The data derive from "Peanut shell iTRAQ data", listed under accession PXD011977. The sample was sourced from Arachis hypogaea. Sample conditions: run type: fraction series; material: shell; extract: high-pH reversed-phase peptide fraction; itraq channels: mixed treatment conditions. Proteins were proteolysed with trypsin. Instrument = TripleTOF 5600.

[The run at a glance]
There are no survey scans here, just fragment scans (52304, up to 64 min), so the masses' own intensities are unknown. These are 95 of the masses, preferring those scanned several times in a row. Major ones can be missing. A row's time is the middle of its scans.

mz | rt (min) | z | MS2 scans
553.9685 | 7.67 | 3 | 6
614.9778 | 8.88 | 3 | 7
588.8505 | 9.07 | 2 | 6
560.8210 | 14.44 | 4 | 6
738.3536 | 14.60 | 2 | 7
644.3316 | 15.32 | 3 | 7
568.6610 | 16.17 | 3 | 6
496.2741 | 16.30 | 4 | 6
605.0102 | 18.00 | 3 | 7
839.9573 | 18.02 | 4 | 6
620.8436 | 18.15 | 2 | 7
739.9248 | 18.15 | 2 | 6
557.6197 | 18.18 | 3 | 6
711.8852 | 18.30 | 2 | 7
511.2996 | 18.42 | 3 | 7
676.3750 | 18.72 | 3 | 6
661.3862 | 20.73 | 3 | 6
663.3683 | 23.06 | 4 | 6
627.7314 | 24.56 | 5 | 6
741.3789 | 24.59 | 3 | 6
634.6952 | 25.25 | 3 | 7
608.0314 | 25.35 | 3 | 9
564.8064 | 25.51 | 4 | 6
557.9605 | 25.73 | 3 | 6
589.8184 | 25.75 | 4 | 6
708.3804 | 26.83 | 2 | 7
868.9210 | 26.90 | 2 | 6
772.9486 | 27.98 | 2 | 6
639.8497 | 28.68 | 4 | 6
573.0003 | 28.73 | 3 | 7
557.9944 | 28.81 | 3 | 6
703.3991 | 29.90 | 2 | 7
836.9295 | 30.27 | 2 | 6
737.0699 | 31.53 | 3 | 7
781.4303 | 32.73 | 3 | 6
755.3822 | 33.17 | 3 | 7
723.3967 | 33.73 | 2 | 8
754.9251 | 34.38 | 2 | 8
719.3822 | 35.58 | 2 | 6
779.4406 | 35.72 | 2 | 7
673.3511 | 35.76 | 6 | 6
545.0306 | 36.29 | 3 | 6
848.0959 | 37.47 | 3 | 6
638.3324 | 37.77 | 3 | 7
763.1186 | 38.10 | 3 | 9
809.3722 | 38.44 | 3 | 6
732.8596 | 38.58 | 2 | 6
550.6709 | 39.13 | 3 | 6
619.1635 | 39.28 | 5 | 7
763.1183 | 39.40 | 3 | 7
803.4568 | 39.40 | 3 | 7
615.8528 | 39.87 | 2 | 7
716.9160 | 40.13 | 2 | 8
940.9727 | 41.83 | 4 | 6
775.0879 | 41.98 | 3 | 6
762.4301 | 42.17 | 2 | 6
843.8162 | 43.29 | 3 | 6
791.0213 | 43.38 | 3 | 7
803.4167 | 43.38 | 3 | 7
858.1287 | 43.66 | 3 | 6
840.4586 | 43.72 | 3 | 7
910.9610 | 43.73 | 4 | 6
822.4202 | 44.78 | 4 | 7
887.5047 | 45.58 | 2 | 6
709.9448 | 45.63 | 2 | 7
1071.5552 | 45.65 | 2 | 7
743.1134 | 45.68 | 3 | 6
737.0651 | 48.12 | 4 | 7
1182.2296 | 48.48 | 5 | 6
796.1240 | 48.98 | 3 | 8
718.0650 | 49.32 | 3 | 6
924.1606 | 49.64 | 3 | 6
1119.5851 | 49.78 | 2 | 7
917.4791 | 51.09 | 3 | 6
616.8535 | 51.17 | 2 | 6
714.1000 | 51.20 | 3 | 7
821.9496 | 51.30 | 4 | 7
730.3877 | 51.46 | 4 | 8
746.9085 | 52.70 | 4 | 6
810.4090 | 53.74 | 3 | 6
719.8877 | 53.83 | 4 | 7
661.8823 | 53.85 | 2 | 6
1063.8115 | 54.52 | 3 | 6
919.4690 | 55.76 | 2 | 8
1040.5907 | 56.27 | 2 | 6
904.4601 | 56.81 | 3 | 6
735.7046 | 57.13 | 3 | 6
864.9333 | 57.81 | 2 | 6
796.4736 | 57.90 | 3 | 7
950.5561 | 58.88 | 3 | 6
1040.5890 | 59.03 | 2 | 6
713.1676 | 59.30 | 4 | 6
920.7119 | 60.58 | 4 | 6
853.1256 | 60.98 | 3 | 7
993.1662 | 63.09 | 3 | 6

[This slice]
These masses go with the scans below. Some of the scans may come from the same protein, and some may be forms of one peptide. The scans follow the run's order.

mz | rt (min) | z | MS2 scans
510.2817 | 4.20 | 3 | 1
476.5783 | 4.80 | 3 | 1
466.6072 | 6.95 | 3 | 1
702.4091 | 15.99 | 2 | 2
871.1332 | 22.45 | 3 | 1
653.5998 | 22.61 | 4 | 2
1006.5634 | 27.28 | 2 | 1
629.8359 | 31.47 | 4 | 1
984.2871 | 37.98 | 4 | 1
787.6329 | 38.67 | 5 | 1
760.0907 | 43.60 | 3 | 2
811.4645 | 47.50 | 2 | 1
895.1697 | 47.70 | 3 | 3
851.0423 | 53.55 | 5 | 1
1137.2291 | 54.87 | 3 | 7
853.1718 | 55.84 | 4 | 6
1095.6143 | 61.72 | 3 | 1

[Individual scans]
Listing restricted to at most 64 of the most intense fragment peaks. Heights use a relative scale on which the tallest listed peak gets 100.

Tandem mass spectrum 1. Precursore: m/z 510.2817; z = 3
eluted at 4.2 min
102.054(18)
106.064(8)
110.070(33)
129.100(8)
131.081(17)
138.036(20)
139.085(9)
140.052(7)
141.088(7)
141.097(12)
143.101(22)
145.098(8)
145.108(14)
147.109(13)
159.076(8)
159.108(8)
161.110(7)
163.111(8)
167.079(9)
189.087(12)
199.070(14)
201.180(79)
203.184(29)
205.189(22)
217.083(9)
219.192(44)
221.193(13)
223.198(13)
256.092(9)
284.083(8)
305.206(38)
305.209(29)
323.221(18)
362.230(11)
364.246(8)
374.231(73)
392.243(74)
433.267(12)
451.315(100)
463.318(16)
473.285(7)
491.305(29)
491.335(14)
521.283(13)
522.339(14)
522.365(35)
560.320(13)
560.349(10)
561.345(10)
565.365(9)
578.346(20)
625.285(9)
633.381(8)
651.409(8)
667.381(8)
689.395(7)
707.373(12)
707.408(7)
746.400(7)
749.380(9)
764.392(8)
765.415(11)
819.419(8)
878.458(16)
Candidate: (itraq8)-SVSEGNEAK(itraq8) (99%)
From: Subtilisin-like protease (Ahy_B04g073491, A0A444ZQU9)
Annotated peaks: 451.32 is y_1, 522.37 is y_2, 651.41 is y_3, 392.24 is b_1, 491.31 is b_2, 578.35 is b_3, 878.46 is b_6, 633.38 is y_3-H2O, 746.40 is b_5-H2O, 364.25 is a_1, 463.32 is a_2, 102.05 is imm(E)

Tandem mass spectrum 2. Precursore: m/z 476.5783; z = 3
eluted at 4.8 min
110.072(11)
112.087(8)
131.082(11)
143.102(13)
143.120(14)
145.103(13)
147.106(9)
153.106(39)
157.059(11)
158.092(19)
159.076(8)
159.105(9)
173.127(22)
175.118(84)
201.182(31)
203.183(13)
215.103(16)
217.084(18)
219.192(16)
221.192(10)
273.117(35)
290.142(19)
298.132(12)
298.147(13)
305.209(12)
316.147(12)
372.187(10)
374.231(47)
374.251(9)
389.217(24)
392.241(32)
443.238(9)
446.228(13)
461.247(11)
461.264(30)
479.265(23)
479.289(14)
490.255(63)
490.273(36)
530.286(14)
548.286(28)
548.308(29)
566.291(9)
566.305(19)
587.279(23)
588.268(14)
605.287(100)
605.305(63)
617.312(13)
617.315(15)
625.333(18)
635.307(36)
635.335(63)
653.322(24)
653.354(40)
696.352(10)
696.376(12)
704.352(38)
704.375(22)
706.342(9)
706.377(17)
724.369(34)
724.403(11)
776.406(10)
Candidate: (itraq8)-SSSSAVDTVDR (99%)
From: transketolase (Ahy_A02g006335, A0A445EA33)
Annotated peaks: 175.12 is y_1, 290.14 is y_2, 389.22 is y_3, 490.26 is y_4, 605.29 is y_5, 704.35 is y_6, 392.24 is b_1, 479.27 is b_2, 566.31 is b_3, 724.37 is b_5, 158.09 is y_1-NH3, 273.12 is y_2-NH3, 372.19 is y_3-NH3, 587.28 is y_5-H2O, 588.27 is y_5-NH3, 461.26 is b_2-H2O, 548.31 is b_3-H2O, 635.34 is b_4-H2O, 706.38 is b_5-H2O, 696.38 is a_5, 131.08 is int. SA-CO, 159.08 is int. SA, 215.10 is int. VD, 316.15 is int. VDT, 112.09 is imm(R-NH3), 305.21 is intact tag

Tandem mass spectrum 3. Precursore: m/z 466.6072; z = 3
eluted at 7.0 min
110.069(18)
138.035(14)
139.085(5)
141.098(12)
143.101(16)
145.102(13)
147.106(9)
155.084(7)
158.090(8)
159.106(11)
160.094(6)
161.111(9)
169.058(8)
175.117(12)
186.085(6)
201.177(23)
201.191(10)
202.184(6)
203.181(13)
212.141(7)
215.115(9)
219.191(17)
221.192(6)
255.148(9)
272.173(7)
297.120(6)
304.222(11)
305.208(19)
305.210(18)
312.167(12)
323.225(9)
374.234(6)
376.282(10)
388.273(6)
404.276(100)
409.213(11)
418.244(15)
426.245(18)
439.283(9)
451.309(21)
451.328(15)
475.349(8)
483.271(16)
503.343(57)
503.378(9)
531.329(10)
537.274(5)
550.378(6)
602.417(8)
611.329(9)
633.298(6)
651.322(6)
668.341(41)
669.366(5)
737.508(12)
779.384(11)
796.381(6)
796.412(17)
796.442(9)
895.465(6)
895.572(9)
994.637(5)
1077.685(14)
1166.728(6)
Candidate: (itraq8)-VVVQGQGPGPR (99%)
From: Serine/threonine-protein phosphatase (Ahy_A02g006024, A0A445E8Z0)
Annotated peaks: 175.12 is y_1, 272.17 is y_2, 426.25 is y_4, 483.27 is y_5, 611.33 is y_6, 668.34 is y_7, 796.41 is y_8, 895.47 is y_9, 404.28 is b_1, 503.34 is b_2, 602.42 is b_3, 158.09 is y_1-NH3, 255.15 is y_2-NH3, 312.17 is y_3-NH3, 409.21 is y_4-NH3, 651.32 is y_7-NH3, 779.38 is y_8-NH3, 376.28 is a_1, 475.35 is a_2, 186.09 is int. QG, 305.21 is intact tag

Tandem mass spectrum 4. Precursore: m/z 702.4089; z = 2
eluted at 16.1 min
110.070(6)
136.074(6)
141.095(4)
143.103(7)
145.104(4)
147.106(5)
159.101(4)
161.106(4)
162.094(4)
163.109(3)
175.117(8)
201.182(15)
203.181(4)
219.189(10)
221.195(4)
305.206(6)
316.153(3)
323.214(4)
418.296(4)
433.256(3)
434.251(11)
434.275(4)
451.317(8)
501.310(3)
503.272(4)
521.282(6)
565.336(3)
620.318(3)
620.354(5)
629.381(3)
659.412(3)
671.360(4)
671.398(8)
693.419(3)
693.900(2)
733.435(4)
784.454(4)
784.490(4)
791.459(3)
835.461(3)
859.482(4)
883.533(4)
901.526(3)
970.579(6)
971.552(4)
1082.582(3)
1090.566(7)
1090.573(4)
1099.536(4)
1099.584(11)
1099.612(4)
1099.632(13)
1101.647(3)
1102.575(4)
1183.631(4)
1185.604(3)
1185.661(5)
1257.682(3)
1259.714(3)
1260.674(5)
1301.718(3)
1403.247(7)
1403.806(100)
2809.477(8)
Candidate: (itraq8)-ESVLPAAVSAR (85%)
From: transketolase (Ahy_A02g006335, A0A445EA33)
Annotated peaks: 175.12 is y_1, 784.45 is y_8, 883.53 is y_9, 970.58 is y_10, 434.25 is b_1, 521.28 is b_2, 620.35 is b_3, 733.44 is b_4, 901.53 is b_6, 316.15 is y_3-NH3, 433.26 is y_9-H2O++, 503.27 is b_2-H2O, 693.90 is precursor-NH3++, 1403.81 is precursor

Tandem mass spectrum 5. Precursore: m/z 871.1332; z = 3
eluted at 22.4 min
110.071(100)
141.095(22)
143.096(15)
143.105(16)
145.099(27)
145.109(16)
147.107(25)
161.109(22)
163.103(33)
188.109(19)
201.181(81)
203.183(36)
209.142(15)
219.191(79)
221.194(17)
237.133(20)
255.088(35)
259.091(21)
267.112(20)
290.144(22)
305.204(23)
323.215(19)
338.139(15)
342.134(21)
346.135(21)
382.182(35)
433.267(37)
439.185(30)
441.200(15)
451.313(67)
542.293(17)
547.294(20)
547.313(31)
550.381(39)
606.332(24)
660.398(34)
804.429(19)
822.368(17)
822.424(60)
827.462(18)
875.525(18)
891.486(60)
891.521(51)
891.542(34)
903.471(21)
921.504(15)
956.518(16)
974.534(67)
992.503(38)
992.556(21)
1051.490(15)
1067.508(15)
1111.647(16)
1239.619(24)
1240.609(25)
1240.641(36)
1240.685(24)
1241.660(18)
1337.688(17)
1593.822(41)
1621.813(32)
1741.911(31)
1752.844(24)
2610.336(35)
Candidate: (itraq8)-QNLGWAHEPFHVPEDVK(itraq8) (99%)
From: transketolase (Ahy_A02g006335, A0A445EA33)
Annotated peaks: 451.31 is y_1, 550.38 is y_2, 891.52 is y_5, 433.27 is b_1, 547.31 is b_2, 660.40 is b_3, 974.53 is b_6, 1240.64 is b_8, 1337.69 is b_9, 1621.81 is b_11, 956.52 is b_6-H2O, 547.29 is b_7-H2O++, 1593.82 is a_11, 441.20 is int. VPED, 110.07 is imm(H)

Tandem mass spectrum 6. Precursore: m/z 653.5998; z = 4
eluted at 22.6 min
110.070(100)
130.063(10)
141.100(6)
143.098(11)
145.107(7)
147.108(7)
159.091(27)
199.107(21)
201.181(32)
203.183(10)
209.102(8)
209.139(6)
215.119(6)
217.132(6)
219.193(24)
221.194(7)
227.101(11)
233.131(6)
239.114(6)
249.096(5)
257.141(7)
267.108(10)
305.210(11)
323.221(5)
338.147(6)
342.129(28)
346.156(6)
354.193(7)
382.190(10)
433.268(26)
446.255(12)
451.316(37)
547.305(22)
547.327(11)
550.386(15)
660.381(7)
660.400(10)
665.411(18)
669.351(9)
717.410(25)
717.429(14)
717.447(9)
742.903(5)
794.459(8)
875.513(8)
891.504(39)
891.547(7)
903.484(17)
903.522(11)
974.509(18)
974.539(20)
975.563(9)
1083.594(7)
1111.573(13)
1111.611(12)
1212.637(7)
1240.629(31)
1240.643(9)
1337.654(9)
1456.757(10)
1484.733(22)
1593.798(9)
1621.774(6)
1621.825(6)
Same neutral mass as scan 5, at another charge and at about the same time. Shared peaks include that scan's b_2, b_3, b_6, b_8, b_11, y_1, y_2 and y_5.
Candidate: (itraq8)-QNLGWAHEPFHVPEDVK(itraq8) (99%)
From: transketolase (Ahy_A02g006335, A0A445EA33)
Annotated peaks: 451.32 is y_1, 550.39 is y_2, 665.41 is y_3, 794.46 is y_4, 891.50 is y_5, 446.26 is y_5++, 433.27 is b_1, 547.31 is b_2, 660.40 is b_3, 717.43 is b_4, 903.48 is b_5, 974.54 is b_6, 1111.61 is b_7, 1240.64 is b_8, 669.35 is b_9++, 1484.73 is b_10, 1621.83 is b_11, 1083.59 is a_7, 1212.64 is a_8, 1456.76 is a_10, 199.11 is int. EP-CO, 209.10 is int. AH, 227.10 is int. EP, 239.11 is int. HE-CO, 249.10 is int. HE-H2O, 267.11 is int. HE, 338.15 is int. AHE, 342.13 is int. PED, 382.19 is int. PFH, 110.07 is imm(H), 159.09 is imm(W), 305.21 is intact tag

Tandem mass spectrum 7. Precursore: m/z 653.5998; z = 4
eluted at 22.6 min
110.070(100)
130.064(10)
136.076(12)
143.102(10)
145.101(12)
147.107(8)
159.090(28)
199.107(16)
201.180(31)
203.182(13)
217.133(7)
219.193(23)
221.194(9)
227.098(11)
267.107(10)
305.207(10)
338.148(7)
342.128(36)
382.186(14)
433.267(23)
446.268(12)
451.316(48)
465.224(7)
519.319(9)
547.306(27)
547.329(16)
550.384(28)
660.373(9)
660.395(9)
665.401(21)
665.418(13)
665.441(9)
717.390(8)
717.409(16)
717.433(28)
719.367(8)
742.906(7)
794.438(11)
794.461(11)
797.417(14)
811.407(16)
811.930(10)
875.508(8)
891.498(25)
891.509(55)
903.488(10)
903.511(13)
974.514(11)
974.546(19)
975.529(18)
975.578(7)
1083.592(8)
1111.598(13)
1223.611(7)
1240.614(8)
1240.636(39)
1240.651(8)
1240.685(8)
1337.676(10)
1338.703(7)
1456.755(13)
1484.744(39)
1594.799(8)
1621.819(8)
The same precursor as scan 6 and at about the same time. Recurring here: that scan's b_8, b_10, b_11, y_1, y_2, y_3, y_4 and y_5.
Candidate: (itraq8)-QNLGWAHEPFHVPEDVK(itraq8) (99%)
From: transketolase (Ahy_A02g006335, A0A445EA33)
Annotated peaks: 451.32 is y_1, 550.38 is y_2, 665.42 is y_3, 794.46 is y_4, 891.51 is y_5, 433.27 is b_1, 547.31 is b_2, 660.40 is b_3, 717.41 is b_4, 903.49 is b_5, 974.55 is b_6, 1111.60 is b_7, 1240.64 is b_8, 1337.68 is b_9, 1484.74 is b_10, 1621.82 is b_11, 811.41 is b_11++, 1223.61 is b_8-NH3, 519.32 is a_2, 1083.59 is a_7, 1456.76 is a_10, 267.11 is int. HE, 342.13 is int. PED, 382.19 is int. PFH, 110.07 is imm(H), 159.09 is imm(W)

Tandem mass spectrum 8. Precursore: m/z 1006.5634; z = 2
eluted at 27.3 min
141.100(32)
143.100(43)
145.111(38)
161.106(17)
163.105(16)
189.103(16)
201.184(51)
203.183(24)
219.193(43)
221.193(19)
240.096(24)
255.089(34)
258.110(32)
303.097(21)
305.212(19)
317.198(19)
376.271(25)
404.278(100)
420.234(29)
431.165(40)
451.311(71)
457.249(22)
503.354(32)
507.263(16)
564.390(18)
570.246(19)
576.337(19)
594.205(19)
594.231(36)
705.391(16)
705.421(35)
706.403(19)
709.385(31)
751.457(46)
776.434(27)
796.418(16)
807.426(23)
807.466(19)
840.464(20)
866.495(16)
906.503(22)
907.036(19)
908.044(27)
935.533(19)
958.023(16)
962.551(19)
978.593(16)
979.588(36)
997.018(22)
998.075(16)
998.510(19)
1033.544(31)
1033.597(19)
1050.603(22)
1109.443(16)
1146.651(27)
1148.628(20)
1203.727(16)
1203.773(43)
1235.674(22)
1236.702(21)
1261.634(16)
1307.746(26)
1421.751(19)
Candidate: (itraq8)-VVSDAWALDTAQK(itraq8) (99%)
From: Serine/threonine-protein phosphatase (Ahy_A02g006024, A0A445E8Z0)
Annotated peaks: 451.31 is y_1, 751.46 is y_4, 866.50 is y_5, 979.59 is y_6, 1050.60 is y_7, 1236.70 is y_8, 1307.75 is y_9, 404.28 is b_1, 503.35 is b_2, 705.42 is b_4, 776.43 is b_5, 1033.54 is b_7, 1146.65 is b_8, 962.55 is y_6-NH3, 1033.60 is y_7-NH3, 796.42 is y_12-NH3++, 305.21 is intact tag

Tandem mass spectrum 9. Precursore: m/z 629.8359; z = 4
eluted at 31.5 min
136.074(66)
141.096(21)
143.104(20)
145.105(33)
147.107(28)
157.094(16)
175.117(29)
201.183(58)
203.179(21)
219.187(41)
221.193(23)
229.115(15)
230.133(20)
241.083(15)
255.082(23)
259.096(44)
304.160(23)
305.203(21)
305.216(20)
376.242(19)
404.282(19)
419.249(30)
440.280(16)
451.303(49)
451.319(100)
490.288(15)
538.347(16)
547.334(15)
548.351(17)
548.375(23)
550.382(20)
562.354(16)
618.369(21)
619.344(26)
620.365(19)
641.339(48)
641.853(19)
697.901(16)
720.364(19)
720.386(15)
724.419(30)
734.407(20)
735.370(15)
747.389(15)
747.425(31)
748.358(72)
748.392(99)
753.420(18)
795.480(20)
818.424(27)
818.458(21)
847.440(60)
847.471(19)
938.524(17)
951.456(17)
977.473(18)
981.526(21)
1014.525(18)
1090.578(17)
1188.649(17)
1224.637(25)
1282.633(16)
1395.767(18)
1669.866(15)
Candidate: no peptide assigned

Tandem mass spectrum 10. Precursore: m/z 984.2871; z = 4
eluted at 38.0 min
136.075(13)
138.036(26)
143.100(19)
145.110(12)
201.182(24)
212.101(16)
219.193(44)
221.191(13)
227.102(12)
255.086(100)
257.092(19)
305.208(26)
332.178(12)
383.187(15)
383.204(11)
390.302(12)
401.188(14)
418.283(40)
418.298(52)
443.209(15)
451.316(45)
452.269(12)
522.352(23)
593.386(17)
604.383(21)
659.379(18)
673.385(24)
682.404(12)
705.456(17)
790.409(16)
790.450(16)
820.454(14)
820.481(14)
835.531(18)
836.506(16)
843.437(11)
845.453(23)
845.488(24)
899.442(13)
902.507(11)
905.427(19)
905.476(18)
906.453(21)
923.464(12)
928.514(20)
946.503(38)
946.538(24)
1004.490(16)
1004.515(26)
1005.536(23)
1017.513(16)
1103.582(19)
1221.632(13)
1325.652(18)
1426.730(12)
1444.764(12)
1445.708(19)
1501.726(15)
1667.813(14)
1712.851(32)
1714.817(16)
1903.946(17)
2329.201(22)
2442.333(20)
Candidate: (itraq8)-GGYTISDN(deam)STGNK(itraq8)PDVILIGTGSELEIAAK(itraq8) (30%) or (itraq8)-GGYTISDNSTGN(deam)K(itraq8)PDVILIGTGSELEIAAK(itraq8) (20%)
From: transketolase (Ahy_A02g006335, A0A445EA33), if the peptide is right
Annotated peaks, taking the likeliest candidate: 451.32 is y_1, 522.35 is y_2, 593.39 is y_3, 835.53 is y_5, 2329.20 is b_17, 2442.33 is b_18, 1221.63 is b_18++, 136.08 is imm(Y)

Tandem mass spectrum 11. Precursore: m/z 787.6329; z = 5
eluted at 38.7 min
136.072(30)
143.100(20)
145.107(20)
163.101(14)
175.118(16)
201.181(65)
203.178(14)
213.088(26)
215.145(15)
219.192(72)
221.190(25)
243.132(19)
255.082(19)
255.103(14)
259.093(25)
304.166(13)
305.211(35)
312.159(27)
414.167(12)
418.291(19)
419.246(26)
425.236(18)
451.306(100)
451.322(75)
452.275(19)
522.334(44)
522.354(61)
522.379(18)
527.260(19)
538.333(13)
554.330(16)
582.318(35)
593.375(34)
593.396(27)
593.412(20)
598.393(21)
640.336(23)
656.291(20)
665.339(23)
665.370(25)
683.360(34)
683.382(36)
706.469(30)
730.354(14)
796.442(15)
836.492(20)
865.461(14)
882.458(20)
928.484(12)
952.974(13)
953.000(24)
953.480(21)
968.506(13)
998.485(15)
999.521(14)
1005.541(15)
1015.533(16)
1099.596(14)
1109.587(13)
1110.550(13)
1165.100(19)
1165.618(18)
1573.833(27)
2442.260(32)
Candidate: (itraq8)-GGYTISDN(deam)STGNK(itraq8)PDVILIGTGSELEIAAK(itraq8) (55%) or (itraq8)-GGYTISDNSTGN(deam)K(itraq8)PDVILIGTGSELEIAAK(itraq8) (30%)
From: transketolase (Ahy_A02g006335, A0A445EA33)
Annotated peaks, taking the likeliest candidate: 451.32 is y_1, 522.35 is y_2, 593.40 is y_3, 706.47 is y_4, 419.25 is b_2, 582.32 is b_3, 683.36 is b_4, 796.44 is b_5, 998.49 is b_7, 953.00 is b_13++, 1165.10 is b_17++, 2442.26 is b_18, 865.46 is b_6-H2O, 554.33 is a_3, 425.24 is int. PDVI, 136.07 is imm(Y), 305.21 is intact tag

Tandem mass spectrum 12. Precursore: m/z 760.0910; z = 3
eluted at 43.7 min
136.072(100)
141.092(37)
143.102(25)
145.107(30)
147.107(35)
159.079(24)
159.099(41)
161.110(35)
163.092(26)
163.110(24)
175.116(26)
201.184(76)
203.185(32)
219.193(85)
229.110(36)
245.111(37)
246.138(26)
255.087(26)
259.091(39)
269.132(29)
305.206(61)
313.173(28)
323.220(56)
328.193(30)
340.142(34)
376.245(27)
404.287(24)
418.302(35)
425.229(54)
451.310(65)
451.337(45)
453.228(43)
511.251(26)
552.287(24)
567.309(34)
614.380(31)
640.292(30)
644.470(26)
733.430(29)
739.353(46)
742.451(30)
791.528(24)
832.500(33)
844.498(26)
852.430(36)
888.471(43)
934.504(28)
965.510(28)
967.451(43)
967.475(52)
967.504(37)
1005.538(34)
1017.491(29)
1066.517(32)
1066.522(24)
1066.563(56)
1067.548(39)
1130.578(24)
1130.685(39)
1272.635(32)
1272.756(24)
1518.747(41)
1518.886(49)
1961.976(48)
Candidate: (itraq8)-LILFGGATAIEGGSSSAPGIR (90%)
From: Serine/threonine-protein phosphatase (Ahy_A02g006024, A0A445E8Z0)
Annotated peaks: 175.12 is y_1, 888.47 is y_10, 1017.49 is y_11, 1130.58 is y_12, 418.30 is b_1, 644.47 is b_3, 791.53 is b_4, 328.19 is y_3-NH3, 1130.69 is b_9-H2O

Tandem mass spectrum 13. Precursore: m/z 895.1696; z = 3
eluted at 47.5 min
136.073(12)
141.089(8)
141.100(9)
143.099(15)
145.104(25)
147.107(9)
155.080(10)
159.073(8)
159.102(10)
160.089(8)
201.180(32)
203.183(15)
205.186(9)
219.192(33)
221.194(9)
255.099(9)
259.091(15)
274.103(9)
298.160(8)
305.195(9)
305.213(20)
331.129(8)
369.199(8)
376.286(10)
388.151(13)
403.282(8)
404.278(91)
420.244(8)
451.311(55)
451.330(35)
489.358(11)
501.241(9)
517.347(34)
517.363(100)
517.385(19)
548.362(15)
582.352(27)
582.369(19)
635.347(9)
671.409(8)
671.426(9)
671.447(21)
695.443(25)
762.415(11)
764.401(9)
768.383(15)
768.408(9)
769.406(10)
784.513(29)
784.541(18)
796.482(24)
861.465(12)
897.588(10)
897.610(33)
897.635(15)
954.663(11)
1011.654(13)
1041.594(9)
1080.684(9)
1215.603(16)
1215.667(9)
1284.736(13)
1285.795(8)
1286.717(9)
Candidate: (itraq8)-VLPGLLGGSADLASSNMTLMK(itraq8) (99%)
From: transketolase (Ahy_A02g006335, A0A445EA33)
Annotated peaks: 451.31 is y_1, 582.35 is y_2, 695.44 is y_3, 796.48 is y_4, 1041.59 is y_6, 404.28 is b_1, 517.36 is b_2, 671.45 is b_4, 784.51 is b_5, 897.61 is b_6, 1011.65 is b_8, 1284.74 is b_11, 1080.68 is b_9-H2O, 376.29 is a_1, 155.08 is int. PG, 274.10 is int. SAD, 305.21 is intact tag

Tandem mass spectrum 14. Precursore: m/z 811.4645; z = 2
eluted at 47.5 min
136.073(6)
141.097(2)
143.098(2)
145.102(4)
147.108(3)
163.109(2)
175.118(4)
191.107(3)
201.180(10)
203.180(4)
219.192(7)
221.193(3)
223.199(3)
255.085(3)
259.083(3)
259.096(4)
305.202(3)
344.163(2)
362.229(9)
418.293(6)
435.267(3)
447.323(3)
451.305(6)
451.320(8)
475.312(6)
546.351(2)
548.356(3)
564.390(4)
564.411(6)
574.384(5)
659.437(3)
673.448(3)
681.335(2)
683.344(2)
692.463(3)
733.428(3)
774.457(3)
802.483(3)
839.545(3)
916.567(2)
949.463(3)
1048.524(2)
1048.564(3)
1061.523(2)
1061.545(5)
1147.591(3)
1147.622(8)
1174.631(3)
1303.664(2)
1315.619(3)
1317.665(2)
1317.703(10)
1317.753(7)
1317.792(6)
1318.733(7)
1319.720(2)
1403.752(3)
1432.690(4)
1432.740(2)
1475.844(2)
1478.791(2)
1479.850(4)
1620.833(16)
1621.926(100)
Candidate: (itraq8)-GIVVENLISSMR (90%)
From: alpha,alpha-trehalose-phosphate synthase (UDP-forming) (Ahy_A01g001450, A0A445ENQ5)
Annotated peaks: 175.12 is y_1, 949.46 is y_8, 1048.56 is y_9, 1147.62 is y_10, 362.23 is b_1, 475.31 is b_2, 574.38 is b_3, 673.45 is b_4, 802.48 is b_5, 447.32 is a_2

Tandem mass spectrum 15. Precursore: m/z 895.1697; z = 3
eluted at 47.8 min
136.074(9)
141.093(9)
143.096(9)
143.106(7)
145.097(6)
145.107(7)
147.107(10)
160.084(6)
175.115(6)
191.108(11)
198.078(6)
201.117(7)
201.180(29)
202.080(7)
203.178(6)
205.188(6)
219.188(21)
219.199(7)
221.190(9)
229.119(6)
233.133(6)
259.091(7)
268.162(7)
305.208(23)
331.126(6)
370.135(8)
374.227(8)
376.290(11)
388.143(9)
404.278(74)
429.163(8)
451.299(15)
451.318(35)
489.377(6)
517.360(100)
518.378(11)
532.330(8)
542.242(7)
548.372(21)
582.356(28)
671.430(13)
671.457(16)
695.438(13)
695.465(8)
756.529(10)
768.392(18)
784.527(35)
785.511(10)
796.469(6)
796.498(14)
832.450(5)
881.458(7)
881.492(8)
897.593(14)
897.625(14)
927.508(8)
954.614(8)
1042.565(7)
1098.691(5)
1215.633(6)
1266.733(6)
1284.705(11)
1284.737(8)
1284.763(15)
The same precursor as scan 13 and at about the same time. The peaks in common include scan 13's b_2, b_5, b_6, b_11, y_1, y_2, y_3 and y_4.
Candidate: (itraq8)-VLPGLLGGSADLASSNMTLMK(itraq8) (99%)
From: transketolase (Ahy_A02g006335, A0A445EA33)
Annotated peaks: 451.32 is y_1, 582.36 is y_2, 695.44 is y_3, 796.50 is y_4, 927.51 is y_5, 1215.63 is y_8, 404.28 is b_1, 517.36 is b_2, 671.43 is b_4, 784.53 is b_5, 897.59 is b_6, 954.61 is b_7, 1098.69 is b_9, 1284.74 is b_11, 1266.73 is b_11-H2O, 376.29 is a_1, 489.38 is a_2, 202.08 is int. SN, 229.12 is int. DL, 268.16 is int. LPG, 305.21 is intact tag

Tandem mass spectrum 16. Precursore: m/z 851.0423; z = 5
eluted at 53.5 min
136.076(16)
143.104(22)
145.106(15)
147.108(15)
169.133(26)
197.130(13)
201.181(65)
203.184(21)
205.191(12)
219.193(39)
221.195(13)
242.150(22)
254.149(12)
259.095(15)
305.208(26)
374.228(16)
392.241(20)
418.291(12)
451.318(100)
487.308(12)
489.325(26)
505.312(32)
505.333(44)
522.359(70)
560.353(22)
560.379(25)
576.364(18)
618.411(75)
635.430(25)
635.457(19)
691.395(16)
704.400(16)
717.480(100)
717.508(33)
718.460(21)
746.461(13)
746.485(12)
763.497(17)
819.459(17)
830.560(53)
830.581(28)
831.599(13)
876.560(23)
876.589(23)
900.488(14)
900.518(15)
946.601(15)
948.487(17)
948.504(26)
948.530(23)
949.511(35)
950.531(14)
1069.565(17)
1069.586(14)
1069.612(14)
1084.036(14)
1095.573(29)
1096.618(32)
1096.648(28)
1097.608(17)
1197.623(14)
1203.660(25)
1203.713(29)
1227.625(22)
Candidate: (itraq8)-LSALSQAGVIYVMTHDSIGLGEDGPTHQPIEHLASFR (50%)
From: transketolase (Ahy_A02g006335, A0A445EA33), if the peptide is right
Annotated peaks: 1069.59 is y_9, 1197.62 is y_10, 418.29 is b_1, 505.33 is b_2, 576.36 is b_3, 136.08 is imm(Y)

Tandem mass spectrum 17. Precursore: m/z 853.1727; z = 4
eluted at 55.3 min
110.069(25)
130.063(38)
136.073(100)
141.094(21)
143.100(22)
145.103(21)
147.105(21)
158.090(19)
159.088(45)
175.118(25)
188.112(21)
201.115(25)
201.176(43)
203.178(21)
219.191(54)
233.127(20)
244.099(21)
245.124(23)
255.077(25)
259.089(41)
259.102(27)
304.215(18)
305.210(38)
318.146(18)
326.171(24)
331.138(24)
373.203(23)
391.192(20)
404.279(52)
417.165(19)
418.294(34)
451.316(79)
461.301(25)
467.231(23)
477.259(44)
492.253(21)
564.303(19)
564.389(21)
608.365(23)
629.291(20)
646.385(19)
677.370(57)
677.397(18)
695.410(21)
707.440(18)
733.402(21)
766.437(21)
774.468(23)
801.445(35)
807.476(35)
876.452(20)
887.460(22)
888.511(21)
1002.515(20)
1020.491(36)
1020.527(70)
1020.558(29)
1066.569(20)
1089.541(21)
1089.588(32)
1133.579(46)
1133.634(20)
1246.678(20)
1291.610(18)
Candidate: (itraq8)-GDSLLDDLLVAENSPFQSDSNSPVLTSER (90%)
From: Serine/threonine-protein phosphatase (Ahy_A02g006024, A0A445E8Z0)
Annotated peaks: 175.12 is y_1, 391.19 is y_3, 801.45 is y_7, 1002.52 is y_9, 1089.54 is y_10, 1291.61 is y_12, 477.26 is b_2, 677.37 is b_4, 1020.53 is b_7, 1133.58 is b_8, 1246.68 is b_9, 158.09 is y_1-NH3, 887.46 is b_6-H2O, 305.21 is intact tag

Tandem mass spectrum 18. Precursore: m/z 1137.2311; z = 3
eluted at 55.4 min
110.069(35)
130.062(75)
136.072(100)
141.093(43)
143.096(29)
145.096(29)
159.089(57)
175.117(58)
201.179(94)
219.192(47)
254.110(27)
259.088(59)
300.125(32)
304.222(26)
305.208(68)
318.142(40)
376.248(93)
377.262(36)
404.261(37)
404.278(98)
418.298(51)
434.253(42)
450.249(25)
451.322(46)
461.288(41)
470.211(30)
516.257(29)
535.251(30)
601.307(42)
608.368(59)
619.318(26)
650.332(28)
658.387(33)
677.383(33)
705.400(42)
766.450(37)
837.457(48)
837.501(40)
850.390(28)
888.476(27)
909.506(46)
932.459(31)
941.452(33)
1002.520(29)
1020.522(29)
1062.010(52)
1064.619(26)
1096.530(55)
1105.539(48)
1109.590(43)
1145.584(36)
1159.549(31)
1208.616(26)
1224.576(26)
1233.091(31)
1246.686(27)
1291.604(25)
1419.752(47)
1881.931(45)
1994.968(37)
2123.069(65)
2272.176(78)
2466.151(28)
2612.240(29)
The same neutral mass as scan 17, at another charge and at about the same time. Recurring here: scan 17's b_4, b_7, b_9, y_1, y_9 and y_12.
Candidate: (itraq8)-GDSLLDDLLVAENSPFQSDSNSPVLTSER (90%)
From: Serine/threonine-protein phosphatase (Ahy_A02g006024, A0A445E8Z0)
Annotated peaks: 175.12 is y_1, 888.48 is y_8, 1002.52 is y_9, 1291.60 is y_12, 677.38 is b_4, 1020.52 is b_7, 1246.69 is b_9

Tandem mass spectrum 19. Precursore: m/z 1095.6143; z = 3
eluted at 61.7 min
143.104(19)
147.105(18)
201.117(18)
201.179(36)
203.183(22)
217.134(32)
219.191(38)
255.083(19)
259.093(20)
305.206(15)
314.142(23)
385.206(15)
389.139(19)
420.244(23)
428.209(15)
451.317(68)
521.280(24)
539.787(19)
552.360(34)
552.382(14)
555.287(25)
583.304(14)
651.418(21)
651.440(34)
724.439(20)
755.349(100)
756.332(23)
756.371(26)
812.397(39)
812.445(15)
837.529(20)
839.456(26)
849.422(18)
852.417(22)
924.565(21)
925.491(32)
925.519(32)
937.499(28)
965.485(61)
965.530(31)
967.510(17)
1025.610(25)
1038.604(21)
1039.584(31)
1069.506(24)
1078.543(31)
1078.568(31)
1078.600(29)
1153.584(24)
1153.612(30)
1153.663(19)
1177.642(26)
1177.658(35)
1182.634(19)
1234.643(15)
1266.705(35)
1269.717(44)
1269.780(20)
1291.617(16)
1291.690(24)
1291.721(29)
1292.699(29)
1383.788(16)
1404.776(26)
Candidate: (itraq8)-DYGDPLLVGGIIGDVLNPFTSSVSLK(itraq8) (99%)
From: Flowering locus T (Ahy_B06g084353, A0A444YRN1)
Annotated peaks: 451.32 is y_1, 651.44 is y_3, 837.53 is y_5, 924.57 is y_6, 1025.61 is y_7, 1269.72 is y_9, 1383.79 is y_10, 420.24 is b_1, 583.30 is b_2, 755.35 is b_4, 852.42 is b_5, 965.49 is b_6, 1078.57 is b_7, 1177.64 is b_8, 1234.64 is b_9, 1291.69 is b_10, 1404.78 is b_11, 385.21 is int. IGDV, 1292.70 is b_10 M+1

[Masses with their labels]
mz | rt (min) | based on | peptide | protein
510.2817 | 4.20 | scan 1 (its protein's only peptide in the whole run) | (itraq8)-SVSEGNEAK(itraq8) | Subtilisin-like protease (A0A444ZQU9) (rests on one peptide)
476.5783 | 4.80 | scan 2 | (itraq8)-SSSSAVDTVDR | transketolase (A0A445EA33)
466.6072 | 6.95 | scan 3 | (itraq8)-VVVQGQGPGPR | Serine/threonine-protein phosphatase (A0A445E8Z0)
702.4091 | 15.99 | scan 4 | (itraq8)-ESVLPAAVSAR | transketolase (A0A445EA33)
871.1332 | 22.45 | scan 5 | (itraq8)-QNLGWAHEPFHVPEDVK(itraq8) | transketolase (A0A445EA33)
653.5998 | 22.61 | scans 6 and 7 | (itraq8)-QNLGWAHEPFHVPEDVK(itraq8) | transketolase (A0A445EA33)
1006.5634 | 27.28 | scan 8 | (itraq8)-VVSDAWALDTAQK(itraq8) | Serine/threonine-protein phosphatase (A0A445E8Z0)
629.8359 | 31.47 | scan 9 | unlabelled | -
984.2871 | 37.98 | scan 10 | (itraq8)-GGYTISDN(deam)STGNK(itraq8)PDVILIGTGSELEIAAK(itraq8) (only a guess) | transketolase (A0A445EA33), if the peptide is right
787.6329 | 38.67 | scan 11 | (itraq8)-GGYTISDN(deam)STGNK(itraq8)PDVILIGTGSELEIAAK(itraq8) (site uncertain) | transketolase (A0A445EA33)
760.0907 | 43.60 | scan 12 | (itraq8)-LILFGGATAIEGGSSSAPGIR | Serine/threonine-protein phosphatase (A0A445E8Z0)
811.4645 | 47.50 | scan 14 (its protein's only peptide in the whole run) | (itraq8)-GIVVENLISSMR | alpha,alpha-trehalose-phosphate synthase (UDP-forming) (A0A445ENQ5) (rests on one peptide)
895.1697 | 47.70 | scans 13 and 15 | (itraq8)-VLPGLLGGSADLASSNMTLMK(itraq8) | transketolase (A0A445EA33)
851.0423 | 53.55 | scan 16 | (itraq8)-LSALSQAGVIYVMTHDSIGLGEDGPTHQPIEHLASFR (only a guess) | transketolase (A0A445EA33), if the peptide is right
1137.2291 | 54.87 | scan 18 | (itraq8)-GDSLLDDLLVAENSPFQSDSNSPVLTSER | Serine/threonine-protein phosphatase (A0A445E8Z0)
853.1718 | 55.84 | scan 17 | (itraq8)-GDSLLDDLLVAENSPFQSDSNSPVLTSER | Serine/threonine-protein phosphatase (A0A445E8Z0)
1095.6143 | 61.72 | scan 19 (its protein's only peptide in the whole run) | (itraq8)-DYGDPLLVGGIIGDVLNPFTSSVSLK(itraq8) | Flowering locus T (A0A444YRN1) (rests on one peptide)

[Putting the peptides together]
- Scans 2, 4, 5, 6, 7, 11, 13 and 15: 5 peptides of transketolase (Ahy_A02g006335, A0A445EA33). These scans cover residues 60-70, 351-367, 444-464, 612-641 and 673-683 of its 738 residues. Scans 10 and 16 may belong here too.
- Scans 3, 8, 12, 17 and 18: 4 peptides of Serine/threonine-protein phosphatase (Ahy_A02g006024, A0A445E8Z0). These scans cover residues 48-68, 142-152, 176-188 and 346-374 of its 886 residues.